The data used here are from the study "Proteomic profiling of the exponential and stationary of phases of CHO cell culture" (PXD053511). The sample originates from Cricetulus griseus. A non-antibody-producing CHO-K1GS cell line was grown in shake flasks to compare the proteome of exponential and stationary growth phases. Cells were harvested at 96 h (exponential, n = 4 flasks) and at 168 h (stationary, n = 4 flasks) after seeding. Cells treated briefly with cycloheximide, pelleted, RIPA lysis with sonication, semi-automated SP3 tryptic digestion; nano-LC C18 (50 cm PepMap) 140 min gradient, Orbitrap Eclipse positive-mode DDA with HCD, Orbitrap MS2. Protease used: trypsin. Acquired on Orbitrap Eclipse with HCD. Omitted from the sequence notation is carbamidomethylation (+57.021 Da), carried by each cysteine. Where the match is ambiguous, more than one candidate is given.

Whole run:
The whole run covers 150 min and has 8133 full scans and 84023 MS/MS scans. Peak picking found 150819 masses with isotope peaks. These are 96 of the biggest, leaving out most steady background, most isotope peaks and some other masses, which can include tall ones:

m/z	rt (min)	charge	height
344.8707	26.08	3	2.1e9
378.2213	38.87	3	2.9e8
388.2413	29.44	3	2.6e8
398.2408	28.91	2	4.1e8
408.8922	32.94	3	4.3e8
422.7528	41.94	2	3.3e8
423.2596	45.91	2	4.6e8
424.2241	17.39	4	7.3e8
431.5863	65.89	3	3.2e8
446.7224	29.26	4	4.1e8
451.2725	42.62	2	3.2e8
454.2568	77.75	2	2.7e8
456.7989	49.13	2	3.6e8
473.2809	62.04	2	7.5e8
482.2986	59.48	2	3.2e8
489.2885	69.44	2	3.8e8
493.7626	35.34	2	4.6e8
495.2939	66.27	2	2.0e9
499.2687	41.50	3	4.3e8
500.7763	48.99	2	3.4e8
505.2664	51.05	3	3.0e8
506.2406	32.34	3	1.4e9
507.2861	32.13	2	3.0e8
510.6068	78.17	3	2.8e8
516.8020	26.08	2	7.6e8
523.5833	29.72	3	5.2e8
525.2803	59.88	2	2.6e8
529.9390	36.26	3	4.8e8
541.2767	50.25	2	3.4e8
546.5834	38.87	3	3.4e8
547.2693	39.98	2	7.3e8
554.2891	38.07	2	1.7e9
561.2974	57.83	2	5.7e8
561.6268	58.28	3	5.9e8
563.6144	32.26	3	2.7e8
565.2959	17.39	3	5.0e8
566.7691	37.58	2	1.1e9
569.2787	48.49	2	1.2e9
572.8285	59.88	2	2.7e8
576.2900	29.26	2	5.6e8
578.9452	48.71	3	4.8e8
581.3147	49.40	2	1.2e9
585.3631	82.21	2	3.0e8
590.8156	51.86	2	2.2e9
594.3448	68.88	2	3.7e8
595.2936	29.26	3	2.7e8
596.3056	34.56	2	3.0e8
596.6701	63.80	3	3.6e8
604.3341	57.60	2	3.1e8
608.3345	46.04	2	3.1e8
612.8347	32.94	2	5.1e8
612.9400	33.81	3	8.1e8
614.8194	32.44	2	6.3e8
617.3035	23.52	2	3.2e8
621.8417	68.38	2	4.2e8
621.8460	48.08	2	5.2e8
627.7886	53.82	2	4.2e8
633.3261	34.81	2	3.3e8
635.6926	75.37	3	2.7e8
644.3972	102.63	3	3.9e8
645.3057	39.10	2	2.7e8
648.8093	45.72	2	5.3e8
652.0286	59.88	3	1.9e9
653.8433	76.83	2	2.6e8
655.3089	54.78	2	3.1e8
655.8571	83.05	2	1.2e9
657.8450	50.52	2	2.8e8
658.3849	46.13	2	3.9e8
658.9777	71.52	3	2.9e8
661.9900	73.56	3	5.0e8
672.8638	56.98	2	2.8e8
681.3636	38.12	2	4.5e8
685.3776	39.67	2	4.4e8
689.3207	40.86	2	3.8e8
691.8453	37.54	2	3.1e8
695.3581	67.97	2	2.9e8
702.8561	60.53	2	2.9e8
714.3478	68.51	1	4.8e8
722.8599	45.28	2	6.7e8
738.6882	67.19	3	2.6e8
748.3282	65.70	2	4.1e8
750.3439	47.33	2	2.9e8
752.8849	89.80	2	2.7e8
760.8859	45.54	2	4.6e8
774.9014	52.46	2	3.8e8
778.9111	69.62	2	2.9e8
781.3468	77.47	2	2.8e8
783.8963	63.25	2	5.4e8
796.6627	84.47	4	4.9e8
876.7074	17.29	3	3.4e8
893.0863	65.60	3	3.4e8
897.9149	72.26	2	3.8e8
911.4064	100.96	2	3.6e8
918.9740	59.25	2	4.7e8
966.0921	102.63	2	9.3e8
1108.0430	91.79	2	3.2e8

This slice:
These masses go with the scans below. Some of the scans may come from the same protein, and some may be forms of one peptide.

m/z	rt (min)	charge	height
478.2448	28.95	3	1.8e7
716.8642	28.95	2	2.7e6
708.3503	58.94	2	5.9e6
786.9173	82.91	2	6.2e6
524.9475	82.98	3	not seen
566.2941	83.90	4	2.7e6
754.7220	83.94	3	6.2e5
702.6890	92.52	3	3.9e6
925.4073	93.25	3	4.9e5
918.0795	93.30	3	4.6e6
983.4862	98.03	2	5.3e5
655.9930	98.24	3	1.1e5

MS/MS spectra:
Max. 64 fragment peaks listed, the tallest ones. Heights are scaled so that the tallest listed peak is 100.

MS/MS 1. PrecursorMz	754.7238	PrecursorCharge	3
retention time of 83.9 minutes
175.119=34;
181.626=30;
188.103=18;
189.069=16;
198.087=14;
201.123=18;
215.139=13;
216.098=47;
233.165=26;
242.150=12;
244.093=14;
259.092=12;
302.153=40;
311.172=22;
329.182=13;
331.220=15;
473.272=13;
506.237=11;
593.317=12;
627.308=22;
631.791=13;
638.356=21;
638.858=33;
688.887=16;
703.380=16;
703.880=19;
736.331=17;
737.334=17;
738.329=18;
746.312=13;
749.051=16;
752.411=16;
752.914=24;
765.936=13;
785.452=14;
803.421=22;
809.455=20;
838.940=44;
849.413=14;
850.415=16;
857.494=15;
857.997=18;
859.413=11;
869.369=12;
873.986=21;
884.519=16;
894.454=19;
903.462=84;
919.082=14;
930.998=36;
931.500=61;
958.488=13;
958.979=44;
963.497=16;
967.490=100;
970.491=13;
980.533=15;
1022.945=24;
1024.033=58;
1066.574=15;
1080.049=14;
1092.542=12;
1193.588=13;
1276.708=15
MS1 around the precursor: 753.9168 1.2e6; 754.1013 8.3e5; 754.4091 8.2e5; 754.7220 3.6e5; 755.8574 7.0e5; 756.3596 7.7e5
Candidates:
  NTLQEANDILSNLKDFDRR, probability 0.99
From: Laminin subunit gamma-1 (Lamc1, A0A8C2LYC0)
Assigned peaks: 175.119 is y1+, 331.220 is y2+, 593.317 is y4+, 688.887 is y11++, 803.421 is y13++, 838.940 is y14++, 903.462 is y15++, 967.490 is y16++, 1024.033 is y17++, 216.098 is b2+, 329.182 is b3+, 894.454 is y15-H2O++, 958.488 is y16-H2O++, 958.979 is y16-NH3++, 198.087 is b2-H2O+, 311.172 is b3-H2O+, 869.369 is b8-NH3+, 188.103 is a2+, 749.051 is prec-NH3+++, 201.123 is internal LS, 215.139 is internal TL, 242.150 is internal LQ

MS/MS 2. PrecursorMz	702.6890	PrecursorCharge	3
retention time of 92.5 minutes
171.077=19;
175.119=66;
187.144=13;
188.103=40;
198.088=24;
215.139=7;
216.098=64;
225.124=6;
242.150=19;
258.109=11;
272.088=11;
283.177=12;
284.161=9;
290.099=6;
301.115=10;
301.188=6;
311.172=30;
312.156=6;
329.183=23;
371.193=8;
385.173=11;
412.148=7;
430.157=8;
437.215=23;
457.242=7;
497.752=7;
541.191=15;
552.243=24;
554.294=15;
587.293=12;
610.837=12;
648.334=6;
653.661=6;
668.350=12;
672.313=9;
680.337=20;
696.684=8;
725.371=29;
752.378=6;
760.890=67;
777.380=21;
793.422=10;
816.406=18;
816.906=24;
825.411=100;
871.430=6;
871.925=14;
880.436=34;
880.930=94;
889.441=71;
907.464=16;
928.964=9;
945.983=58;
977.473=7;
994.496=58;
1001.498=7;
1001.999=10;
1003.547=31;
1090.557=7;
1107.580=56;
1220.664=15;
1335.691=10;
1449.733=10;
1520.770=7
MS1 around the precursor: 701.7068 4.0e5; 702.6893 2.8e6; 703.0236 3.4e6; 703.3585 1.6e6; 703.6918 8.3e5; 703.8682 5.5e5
Against scan 1, the neutral mass is about 156.10 Da lighter. Recurring here: scan 1's b2+, b3+ and y1+. Shifted by that mass, divided by the ion's charge: scan 1's y4+ to 437.215 (y3+ here), y11++ to 610.837 (y10++ here), y13++ to 725.371 (y12++ here), y14++ to 760.890 (y13++ here), y15++ to 825.411 (y14++ here).
Candidates:
  NTLQEANDILSNLKDFDR, probability 0.99
From: Laminin subunit gamma-1 (Lamc1, A0A8C2LYC0)
Assigned peaks: 175.119 is y1+, 437.215 is y3+, 552.243 is y4+, 680.337 is y5+, 793.422 is y6+, 907.464 is y7+, 994.496 is y8+, 497.752 is y8++, 1107.580 is y9+, 554.294 is y9++, 1220.664 is y10+, 610.837 is y10++, 1335.691 is y11+, 668.350 is y11++, 1449.733 is y12+, 725.371 is y12++, 1520.770 is y13+, 760.890 is y13++, 825.411 is y14++, 889.441 is y15++, 945.983 is y16++, 216.098 is b2+, 329.183 is b3+, 457.242 is b4+, 977.473 is y8-NH3+, 1090.557 is y9-NH3+, 752.378 is y13-NH3++, 816.406 is y14-H2O++, 816.906 is y14-NH3++, 880.436 is y15-H2O++, 880.930 is y15-NH3++, 198.088 is b2-H2O+, 311.172 is b3-H2O+, 312.156 is b3-NH3+, 188.103 is a2+, 301.188 is a3+, 696.684 is prec-H2O+++, 187.144 is internal TL-CO, 215.139 is internal TL, 242.150 is internal LQ, 258.109 is internal QE, 301.115 is internal AND, 371.193 is internal LQE, 430.157 is internal EAND
Likely also present: DSSLLLEDVTWK/2 at m/z 703.37, with 290.099 is b3+, 648.334 is y5+, 777.380 is y6+, 1003.547 is y8+

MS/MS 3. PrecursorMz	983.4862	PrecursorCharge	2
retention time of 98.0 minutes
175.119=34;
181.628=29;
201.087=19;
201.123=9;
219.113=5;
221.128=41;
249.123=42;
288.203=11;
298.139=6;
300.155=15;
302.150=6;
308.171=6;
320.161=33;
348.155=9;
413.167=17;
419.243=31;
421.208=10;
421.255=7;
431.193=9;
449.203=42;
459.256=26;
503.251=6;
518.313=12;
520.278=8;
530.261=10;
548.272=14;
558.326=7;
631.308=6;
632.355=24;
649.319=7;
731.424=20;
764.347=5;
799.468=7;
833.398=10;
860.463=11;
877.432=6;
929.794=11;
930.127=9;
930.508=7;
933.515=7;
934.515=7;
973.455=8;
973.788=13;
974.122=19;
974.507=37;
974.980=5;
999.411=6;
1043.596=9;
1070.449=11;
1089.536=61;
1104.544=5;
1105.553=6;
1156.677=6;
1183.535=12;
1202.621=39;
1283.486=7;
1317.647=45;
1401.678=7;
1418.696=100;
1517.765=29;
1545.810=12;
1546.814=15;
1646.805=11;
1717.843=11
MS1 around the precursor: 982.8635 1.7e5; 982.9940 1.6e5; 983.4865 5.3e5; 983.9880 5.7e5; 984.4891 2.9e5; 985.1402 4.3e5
Candidates:
  TFAEVTDLDNEVNVMLR, probability 0.99
From: Laminin subunit gamma-1 (Lamc1, A0A8C2LYC0)
Assigned peaks: 175.119 is y1+, 288.203 is y2+, 419.243 is y3+, 518.313 is y4+, 632.355 is y5+, 731.424 is y6+, 860.463 is y7+, 974.507 is y8+, 1089.536 is y9+, 1202.621 is y10+, 1317.647 is y11+, 1418.696 is y12+, 1517.765 is y13+, 1646.805 is y14+, 1717.843 is y15+, 249.123 is b2+, 320.161 is b3+, 449.203 is b4+, 548.272 is b5+, 649.319 is b6+, 764.347 is b7+, 877.432 is b8+, 1401.678 is y12-NH3+, 302.150 is b3-H2O+, 431.193 is b4-H2O+, 530.261 is b5-H2O+, 631.308 is b6-H2O+, 221.128 is a2+, 421.208 is a4+, 520.278 is a5+, 201.087 is internal AE, 201.123 is internal VT, 219.113 is internal FA, 300.155 is internal AEV, 348.155 is internal FAE

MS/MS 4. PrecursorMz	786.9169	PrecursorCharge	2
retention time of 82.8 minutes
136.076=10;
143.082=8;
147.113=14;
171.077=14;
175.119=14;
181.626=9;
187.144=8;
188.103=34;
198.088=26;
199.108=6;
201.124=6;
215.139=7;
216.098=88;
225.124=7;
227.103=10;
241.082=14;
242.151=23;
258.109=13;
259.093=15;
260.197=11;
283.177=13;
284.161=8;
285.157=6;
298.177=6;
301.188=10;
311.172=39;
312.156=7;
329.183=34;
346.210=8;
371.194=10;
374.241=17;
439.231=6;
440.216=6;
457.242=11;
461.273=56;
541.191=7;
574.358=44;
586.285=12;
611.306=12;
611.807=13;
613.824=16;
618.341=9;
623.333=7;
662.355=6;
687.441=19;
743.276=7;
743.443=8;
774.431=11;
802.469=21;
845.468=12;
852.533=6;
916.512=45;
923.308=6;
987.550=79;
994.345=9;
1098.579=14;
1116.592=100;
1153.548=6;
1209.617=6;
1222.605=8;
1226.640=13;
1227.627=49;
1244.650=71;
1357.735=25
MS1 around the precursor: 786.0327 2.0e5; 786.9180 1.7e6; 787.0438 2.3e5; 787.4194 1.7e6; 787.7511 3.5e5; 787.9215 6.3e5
Relative to scan 2, the neutral mass is about 533.23 Da lighter. Shared peaks include scan 2's b2+, b3+ and b4+. Moved by the same mass: scan 2's y5+ to 147.113 (y1+ here), y6+ to 260.197 (y2+ here), y7+ to 374.241 (y3+ here), y8+ to 461.273 (y4+ here), y9+ to 574.358 (y5+ here).
Candidates:
  NTLQEANDILSNLK, probability 0.99
From: Laminin subunit gamma-1 (Lamc1, A0A8C2LYC0)
Assigned peaks: 147.113 is y1+, 260.197 is y2+, 374.241 is y3+, 461.273 is y4+, 574.358 is y5+, 687.441 is y6+, 802.469 is y7+, 916.512 is y8+, 987.550 is y9+, 1116.592 is y10+, 1244.650 is y11+, 1357.735 is y12+, 216.098 is b2+, 329.183 is b3+, 457.242 is b4+, 586.285 is b5+, 1098.579 is y10-H2O+, 1226.640 is y11-H2O+, 1227.627 is y11-NH3+, 613.824 is y11-H2O++, 198.088 is b2-H2O+, 311.172 is b3-H2O+, 312.156 is b3-NH3+, 439.231 is b4-H2O+, 440.216 is b4-NH3+, 188.103 is a2+, 301.188 is a3+, 187.144 is internal TL-CO, 201.124 is internal LS, 215.139 is internal TL, 242.151 is internal LQ, 258.109 is internal QE, 371.194 is internal LQE

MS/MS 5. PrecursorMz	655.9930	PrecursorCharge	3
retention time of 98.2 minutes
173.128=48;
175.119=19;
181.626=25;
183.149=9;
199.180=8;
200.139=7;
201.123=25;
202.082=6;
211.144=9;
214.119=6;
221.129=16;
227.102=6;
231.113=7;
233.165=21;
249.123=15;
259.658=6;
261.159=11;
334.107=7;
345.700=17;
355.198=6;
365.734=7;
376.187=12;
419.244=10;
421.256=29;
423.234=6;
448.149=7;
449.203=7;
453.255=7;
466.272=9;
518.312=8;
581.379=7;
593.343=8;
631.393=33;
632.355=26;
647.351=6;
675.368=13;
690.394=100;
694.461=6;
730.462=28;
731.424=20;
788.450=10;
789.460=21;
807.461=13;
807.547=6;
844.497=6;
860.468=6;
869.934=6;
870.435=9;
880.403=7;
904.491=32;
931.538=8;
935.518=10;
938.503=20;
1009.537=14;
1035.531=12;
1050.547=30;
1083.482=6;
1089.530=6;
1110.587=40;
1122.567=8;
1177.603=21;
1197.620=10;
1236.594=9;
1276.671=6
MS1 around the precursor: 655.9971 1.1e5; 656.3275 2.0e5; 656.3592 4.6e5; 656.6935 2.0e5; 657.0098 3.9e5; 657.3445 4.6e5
The same neutral mass as scan 3, in a different charge state and at about the same time. Shared peaks include scan 3's b4+, y1+, y3+, y4+, y5+, y6+, y7+ and y9+.
Candidates:
  TFAEVTDLDNEVNVMLR, probability 0.99
From: Laminin subunit gamma-1 (Lamc1, A0A8C2LYC0)
Assigned peaks: 175.119 is y1+, 419.244 is y3+, 518.312 is y4+, 259.658 is y4++, 632.355 is y5+, 731.424 is y6+, 860.468 is y7+, 1089.530 is y9+, 249.123 is b2+, 449.203 is b4+, 231.113 is b2-H2O+, 221.129 is a2+
Likely also present: IFDFLVDSINK/2 at m/z 655.86, with 261.159 is b2+, 376.187 is b3+, 675.368 is y6+, 788.450 is y7+, 935.518 is y8+, 1050.547 is b9+, 1197.620 is y10+

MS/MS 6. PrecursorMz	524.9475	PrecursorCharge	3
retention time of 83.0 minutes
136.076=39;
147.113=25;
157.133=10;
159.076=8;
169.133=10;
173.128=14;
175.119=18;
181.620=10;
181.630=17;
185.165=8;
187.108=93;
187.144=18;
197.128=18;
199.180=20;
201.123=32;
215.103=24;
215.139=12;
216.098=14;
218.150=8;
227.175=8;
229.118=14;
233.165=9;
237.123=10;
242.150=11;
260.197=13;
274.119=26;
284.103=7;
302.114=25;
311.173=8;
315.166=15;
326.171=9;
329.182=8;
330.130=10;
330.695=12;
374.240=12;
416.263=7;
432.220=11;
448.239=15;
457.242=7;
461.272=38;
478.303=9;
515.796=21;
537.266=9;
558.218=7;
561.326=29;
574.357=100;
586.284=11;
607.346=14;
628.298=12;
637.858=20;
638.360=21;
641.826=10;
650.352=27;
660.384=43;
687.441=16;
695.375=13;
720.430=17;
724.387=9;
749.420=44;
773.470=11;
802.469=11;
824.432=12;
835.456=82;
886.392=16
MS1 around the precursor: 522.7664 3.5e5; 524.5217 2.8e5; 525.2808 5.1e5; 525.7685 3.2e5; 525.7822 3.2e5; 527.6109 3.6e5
Same neutral mass as scan 4, in a different charge state and at about the same time. Recurring here: scan 4's b5+, y1+, y2+, y3+, y4+, y5+, y6+ and y7+.
Candidates:
  NTLQEANDILSNLK, probability 0.99
From: Laminin subunit gamma-1 (Lamc1, A0A8C2LYC0)
Assigned peaks: 147.113 is y1+, 260.197 is y2+, 374.240 is y3+, 461.272 is y4+, 574.357 is y5+, 687.441 is y6+, 802.469 is y7+, 216.098 is b2+, 329.182 is b3+, 457.242 is b4+, 586.284 is b5+, 886.392 is b8+, 311.173 is b3-H2O+, 315.166 is internal LSN

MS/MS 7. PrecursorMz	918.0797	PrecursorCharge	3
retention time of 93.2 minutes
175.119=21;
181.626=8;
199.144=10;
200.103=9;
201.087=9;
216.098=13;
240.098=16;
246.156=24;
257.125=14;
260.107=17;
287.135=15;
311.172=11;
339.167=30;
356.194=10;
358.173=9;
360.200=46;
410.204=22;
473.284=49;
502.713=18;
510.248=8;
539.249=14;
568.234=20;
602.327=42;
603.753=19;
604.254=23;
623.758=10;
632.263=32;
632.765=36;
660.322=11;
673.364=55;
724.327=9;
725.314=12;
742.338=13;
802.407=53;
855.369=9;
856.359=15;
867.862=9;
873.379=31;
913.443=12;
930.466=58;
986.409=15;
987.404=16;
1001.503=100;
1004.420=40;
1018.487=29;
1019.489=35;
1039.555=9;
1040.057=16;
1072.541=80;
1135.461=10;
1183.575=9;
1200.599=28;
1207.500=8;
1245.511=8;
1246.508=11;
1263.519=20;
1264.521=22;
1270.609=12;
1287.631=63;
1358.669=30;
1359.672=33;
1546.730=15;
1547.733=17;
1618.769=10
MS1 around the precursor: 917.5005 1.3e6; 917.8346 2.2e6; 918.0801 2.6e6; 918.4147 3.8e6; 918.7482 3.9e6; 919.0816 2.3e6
Candidates:
  QQVAEADMMMAGMASQAAQEAELNAR, probability 0.99
From: Laminin subunit gamma-1 (Lamc1, A0A8C2LYC0)
Assigned peaks: 175.119 is y1+, 246.156 is y2+, 360.200 is y3+, 473.284 is y4+, 602.327 is y5+, 673.364 is y6+, 802.407 is y7+, 930.466 is y8+, 1001.503 is y9+, 1072.541 is y10+, 1200.599 is y11+, 1287.631 is y12+, 1358.669 is y13+, 1546.730 is y15+, 257.125 is b2+, 356.194 is b3+, 742.338 is b7+, 873.379 is b8+, 1004.420 is b9+, 1135.461 is b10+, 1263.519 is b12+, 913.443 is y8-NH3+, 1183.575 is y11-NH3+, 1270.609 is y12-NH3+, 240.098 is b2-NH3+, 339.167 is b3-NH3+, 410.204 is b4-NH3+, 539.249 is b5-NH3+, 724.327 is b7-H2O+, 725.314 is b7-NH3+, 855.369 is b8-H2O+, 856.359 is b8-NH3+, 986.409 is b9-H2O+, 1245.511 is b12-H2O+, 200.103 is internal QA, 201.087 is internal AE, 216.098 is internal SQ, 260.107 is internal MAG, 287.135 is internal ASQ, 358.173 is internal ASQA, 987.404 is b9-H2O+ 13C, 1246.508 is b12-H2O+ 13C, 1264.521 is b12+ 13C, 1359.672 is y13+ 13C, 1547.733 is y15+ 13C

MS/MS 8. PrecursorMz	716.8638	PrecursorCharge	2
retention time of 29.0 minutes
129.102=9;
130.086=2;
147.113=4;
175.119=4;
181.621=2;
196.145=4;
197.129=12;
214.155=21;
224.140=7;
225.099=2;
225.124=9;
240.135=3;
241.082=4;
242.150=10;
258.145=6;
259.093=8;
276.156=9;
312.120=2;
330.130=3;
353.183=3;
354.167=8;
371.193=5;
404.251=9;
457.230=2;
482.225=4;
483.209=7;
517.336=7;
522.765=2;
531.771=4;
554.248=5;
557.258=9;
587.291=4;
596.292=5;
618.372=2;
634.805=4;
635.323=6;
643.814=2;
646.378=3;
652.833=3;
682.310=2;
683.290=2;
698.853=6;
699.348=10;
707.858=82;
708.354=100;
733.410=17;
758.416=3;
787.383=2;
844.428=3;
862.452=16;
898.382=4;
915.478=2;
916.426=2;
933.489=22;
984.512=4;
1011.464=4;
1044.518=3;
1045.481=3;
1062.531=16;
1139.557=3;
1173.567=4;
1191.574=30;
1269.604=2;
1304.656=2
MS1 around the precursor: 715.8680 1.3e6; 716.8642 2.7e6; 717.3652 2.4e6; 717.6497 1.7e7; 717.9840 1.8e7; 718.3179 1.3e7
Candidates:
  QLEEAESELKEK, probability 0.99
From: Laminin subunit gamma-1 (Lamc1, A0A8C2LYC0)
Assigned peaks: 147.113 is y1+, 276.156 is y2+, 404.251 is y3+, 517.336 is y4+, 646.378 is y5+, 733.410 is y6+, 862.452 is y7+, 933.489 is y8+, 1062.531 is y9+, 531.771 is y9++, 1191.574 is y10+, 596.292 is y10++, 1304.656 is y11+, 652.833 is y11++, 242.150 is b2+, 371.193 is b3+, 643.814 is b11++, 129.102 is y1-H2O+, 130.086 is y1-NH3+, 258.145 is y2-H2O+, 915.478 is y8-H2O+, 1044.518 is y9-H2O+, 522.765 is y9-H2O++, 1173.567 is y10-H2O+, 587.291 is y10-H2O++, 224.140 is b2-H2O+, 225.124 is b2-NH3+, 353.183 is b3-H2O+, 354.167 is b3-NH3+, 482.225 is b4-H2O+, 483.209 is b4-NH3+, 554.248 is b5-NH3+, 682.310 is b6-H2O+, 683.290 is b6-NH3+, 898.382 is b8-H2O+, 1011.464 is b9-H2O+, 1139.557 is b10-H2O+, 634.805 is b11-H2O++, 214.155 is a2+, 707.858 is prec-H2O++, 708.354 is prec-NH3++, 241.082 is internal EE-H2O, 259.093 is internal EE, 312.120 is internal EEA-H2O, 330.130 is internal EEA

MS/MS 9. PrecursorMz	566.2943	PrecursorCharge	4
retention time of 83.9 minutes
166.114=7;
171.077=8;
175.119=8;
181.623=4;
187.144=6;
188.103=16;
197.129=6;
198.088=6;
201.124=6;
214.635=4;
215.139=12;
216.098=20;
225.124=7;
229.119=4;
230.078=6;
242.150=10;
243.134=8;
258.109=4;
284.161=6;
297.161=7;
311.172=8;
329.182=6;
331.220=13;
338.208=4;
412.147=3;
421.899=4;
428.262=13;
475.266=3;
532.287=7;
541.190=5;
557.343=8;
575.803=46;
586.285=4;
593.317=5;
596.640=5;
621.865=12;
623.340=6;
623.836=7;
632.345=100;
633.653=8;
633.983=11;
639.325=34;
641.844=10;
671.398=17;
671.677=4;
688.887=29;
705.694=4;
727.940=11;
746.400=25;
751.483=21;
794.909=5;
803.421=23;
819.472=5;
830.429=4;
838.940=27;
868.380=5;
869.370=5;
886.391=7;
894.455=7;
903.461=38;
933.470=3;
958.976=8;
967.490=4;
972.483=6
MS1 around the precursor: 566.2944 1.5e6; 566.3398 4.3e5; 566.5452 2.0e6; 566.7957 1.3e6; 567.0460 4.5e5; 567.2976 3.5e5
Same neutral mass as scan 1, at another charge and at about the same time. Recurring here: that scan's y1+, y2+, y4+, y11++, y13++, y14++, y15++ and y16++.
Candidates:
  NTLQEANDILSNLKDFDRR, probability 0.99
From: Laminin subunit gamma-1 (Lamc1, A0A8C2LYC0)
Assigned peaks: 175.119 is y1+, 331.220 is y2+, 166.114 is y2++, 593.317 is y4+, 297.161 is y4++, 475.266 is y7++, 532.287 is y8++, 575.803 is y9++, 632.345 is y10++, 421.899 is y10+++, 688.887 is y11++, 746.400 is y12++, 803.421 is y13++, 838.940 is y14++, 903.461 is y15++, 967.490 is y16++, 216.098 is b2+, 329.182 is b3+, 586.285 is b5+, 886.391 is b8+, 623.340 is y10-H2O++, 623.836 is y10-NH3++, 794.909 is y13-NH3++, 830.429 is y14-NH3++, 894.455 is y15-H2O++, 958.976 is y16-NH3++, 198.088 is b2-H2O+, 311.172 is b3-H2O+, 868.380 is b8-H2O+, 869.370 is b8-NH3+, 188.103 is a2+, 187.144 is internal TL-CO, 197.129 is internal TL-H2O, 201.124 is internal LS, 215.139 is internal TL, 229.119 is internal DI, 230.078 is internal ND, 242.150 is internal LQ, 258.109 is internal QE

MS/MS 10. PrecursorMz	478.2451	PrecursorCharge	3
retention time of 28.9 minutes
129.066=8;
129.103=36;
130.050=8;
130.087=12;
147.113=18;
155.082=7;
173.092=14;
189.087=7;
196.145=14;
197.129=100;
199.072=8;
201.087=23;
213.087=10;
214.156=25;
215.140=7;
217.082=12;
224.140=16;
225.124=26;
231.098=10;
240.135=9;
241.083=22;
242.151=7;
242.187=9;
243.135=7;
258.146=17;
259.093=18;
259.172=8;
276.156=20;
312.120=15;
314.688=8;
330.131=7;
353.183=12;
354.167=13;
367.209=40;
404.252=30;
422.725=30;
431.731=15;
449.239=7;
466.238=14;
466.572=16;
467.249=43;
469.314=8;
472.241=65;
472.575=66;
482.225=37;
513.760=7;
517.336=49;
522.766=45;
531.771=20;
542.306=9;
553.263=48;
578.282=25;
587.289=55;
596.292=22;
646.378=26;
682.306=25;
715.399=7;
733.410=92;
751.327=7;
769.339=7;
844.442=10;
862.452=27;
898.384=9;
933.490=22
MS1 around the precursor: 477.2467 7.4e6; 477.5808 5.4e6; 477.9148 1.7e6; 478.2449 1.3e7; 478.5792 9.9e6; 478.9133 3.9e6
The same neutral mass as scan 8, in a different charge state and at about the same time. Shared peaks include that scan's y3+, y4+, y5+, y6+, y7+, y8+, y9++ and y10++.
Candidates:
  QLEEAESELKEK, probability 0.99
From: Laminin subunit gamma-1 (Lamc1, A0A8C2LYC0)
Assigned peaks: 147.113 is y1+, 276.156 is y2+, 404.252 is y3+, 517.336 is y4+, 259.172 is y4++, 646.378 is y5+, 733.410 is y6+, 367.209 is y6++, 862.452 is y7+, 431.731 is y7++, 933.490 is y8+, 467.249 is y8++, 531.771 is y9++, 596.292 is y10++, 242.151 is b2+, 129.103 is y1-H2O+, 130.087 is y1-NH3+, 258.146 is y2-H2O+, 314.688 is y5-H2O++, 715.399 is y6-H2O+, 844.442 is y7-H2O+, 422.725 is y7-H2O++, 522.766 is y9-H2O++, 587.289 is y10-H2O++, 224.140 is b2-H2O+, 225.124 is b2-NH3+, 353.183 is b3-H2O+, 354.167 is b3-NH3+, 482.225 is b4-H2O+, 553.263 is b5-H2O+, 682.306 is b6-H2O+, 769.339 is b7-H2O+, 898.384 is b8-H2O+, 214.156 is a2+, 472.241 is prec-H2O+++, 173.092 is internal EA-CO, 189.087 is internal ES-CO, 199.072 is internal ES-H2O, 201.087 is internal EA, 215.140 is internal LE-CO, 217.082 is internal ES, 231.098 is internal EE-CO, 241.083 is internal EE-H2O, 242.187 is internal LK, 243.135 is internal LE, 259.093 is internal EE, 312.120 is internal EEA-H2O, 330.131 is internal EEA, 472.575 is prec-H2O+++ 13C

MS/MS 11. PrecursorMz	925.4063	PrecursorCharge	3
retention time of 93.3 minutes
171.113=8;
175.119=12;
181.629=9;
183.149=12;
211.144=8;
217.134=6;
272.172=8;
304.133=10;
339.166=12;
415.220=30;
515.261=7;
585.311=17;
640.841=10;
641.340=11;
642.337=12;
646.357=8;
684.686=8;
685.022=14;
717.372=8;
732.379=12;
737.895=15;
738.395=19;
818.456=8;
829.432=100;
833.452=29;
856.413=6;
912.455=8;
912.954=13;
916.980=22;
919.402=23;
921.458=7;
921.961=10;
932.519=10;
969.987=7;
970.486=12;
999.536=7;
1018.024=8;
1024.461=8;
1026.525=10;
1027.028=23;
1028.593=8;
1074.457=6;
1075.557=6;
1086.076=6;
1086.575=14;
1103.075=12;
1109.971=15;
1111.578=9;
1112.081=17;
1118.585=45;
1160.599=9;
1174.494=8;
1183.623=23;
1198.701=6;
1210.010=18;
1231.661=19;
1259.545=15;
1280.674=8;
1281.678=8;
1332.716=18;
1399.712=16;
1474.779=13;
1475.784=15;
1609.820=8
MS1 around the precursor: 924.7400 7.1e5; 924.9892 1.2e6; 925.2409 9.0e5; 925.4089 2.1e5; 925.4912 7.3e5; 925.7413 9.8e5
Candidates:
  QQVAEADMMMAGMASQAAQEAELNAR with a sodium ion in place of a proton (+21.982 Da) (unlocalised), probability 0.40
  anything else, probability 0.60
From: Laminin subunit gamma-1 (Lamc1, A0A8C2LYC0), if the peptide is right
Assigned peaks: 175.119 is y1+, 1074.457 is y20++, 1109.971 is y21++, 1174.494 is y22++, 1210.010 is y23++, 1259.545 is y24++, 912.455 is y8-H2O+, 339.166 is b3-NH3+, 919.402 is prec-H2O+++

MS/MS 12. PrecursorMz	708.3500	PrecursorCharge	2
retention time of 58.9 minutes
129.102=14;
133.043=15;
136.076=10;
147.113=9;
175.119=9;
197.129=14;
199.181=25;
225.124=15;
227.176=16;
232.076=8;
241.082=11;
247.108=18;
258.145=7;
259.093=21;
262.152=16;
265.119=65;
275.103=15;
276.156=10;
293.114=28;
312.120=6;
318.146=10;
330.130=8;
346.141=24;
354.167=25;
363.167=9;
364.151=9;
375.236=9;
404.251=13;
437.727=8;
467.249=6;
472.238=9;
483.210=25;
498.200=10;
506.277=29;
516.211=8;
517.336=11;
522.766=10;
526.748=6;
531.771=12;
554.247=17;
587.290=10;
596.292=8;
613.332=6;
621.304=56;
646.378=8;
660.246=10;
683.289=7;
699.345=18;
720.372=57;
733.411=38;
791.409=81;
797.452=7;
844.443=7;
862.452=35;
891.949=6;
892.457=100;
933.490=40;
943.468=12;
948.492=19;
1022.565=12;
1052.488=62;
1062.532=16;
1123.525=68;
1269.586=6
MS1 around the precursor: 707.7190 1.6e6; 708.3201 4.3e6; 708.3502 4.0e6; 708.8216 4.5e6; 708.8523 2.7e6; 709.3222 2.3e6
Relative to scan 8, the neutral mass is about 17.03 Da lighter. Recurring here: that scan's y4+, y5+, y6+, y7+, y8+, y9+, y9++ and y10++. Moved by the same mass: scan 8's b2+ to 225.124, b3+ to 354.167.
Candidates:
  (-17.03)-QLEEAESELKEK, probability 0.99
From: Laminin subunit gamma-1 (Lamc1, A0A8C2LYC0)
Assigned peaks: 147.113 is y1+, 276.156 is y2+, 404.251 is y3+, 517.336 is y4+, 646.378 is y5+, 733.411 is y6+, 862.452 is y7+, 933.490 is y8+, 467.249 is y8++, 1062.532 is y9+, 531.771 is y9++, 596.292 is y10++, 225.124 is b2+, 354.167 is b3+, 483.210 is b4+, 554.247 is b5+, 683.289 is b6+, 1269.586 is b11+, 129.102 is y1-H2O+, 258.145 is y2-H2O+, 844.443 is y7-H2O+, 522.766 is y9-H2O++, 587.290 is y10-H2O++, 1123.525 is b10-NH3+, 197.129 is a2+, 699.345 is prec-H2O++, 312.120 is internal EEA-H2O, 330.130 is internal EEA

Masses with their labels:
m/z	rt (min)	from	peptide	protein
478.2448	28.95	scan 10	QLEEAESELKEK	Lamc1
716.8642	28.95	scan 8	QLEEAESELKEK	Lamc1
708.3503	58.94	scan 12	(-17.03)-QLEEAESELKEK	Lamc1
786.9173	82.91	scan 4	NTLQEANDILSNLK	Lamc1
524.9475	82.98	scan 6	NTLQEANDILSNLK	Lamc1
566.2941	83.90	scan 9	NTLQEANDILSNLKDFDRR	Lamc1
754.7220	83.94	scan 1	NTLQEANDILSNLKDFDRR	Lamc1
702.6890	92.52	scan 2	NTLQEANDILSNLKDFDR	Lamc1
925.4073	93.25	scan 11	QQVAEADMMMAGMASQAAQEAELNAR and a sodium ion in place of a proton (+21.982 Da), position not fixed by the fragments (only a guess)	Lamc1, if the peptide is right
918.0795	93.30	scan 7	QQVAEADMMMAGMASQAAQEAELNAR	Lamc1
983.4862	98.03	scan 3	TFAEVTDLDNEVNVMLR	Lamc1
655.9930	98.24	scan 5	TFAEVTDLDNEVNVMLR	Lamc1

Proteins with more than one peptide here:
- Scans 1, 2, 3, 4, 5, 6, 7, 8, 9, 10 and 12: 6 peptides of Laminin subunit gamma-1 (Lamc1, A0A8C2LYC0). These scans cover residues 1356-1374 and 1448-1502 of its 1607 residues. Scan 11 may belong here too.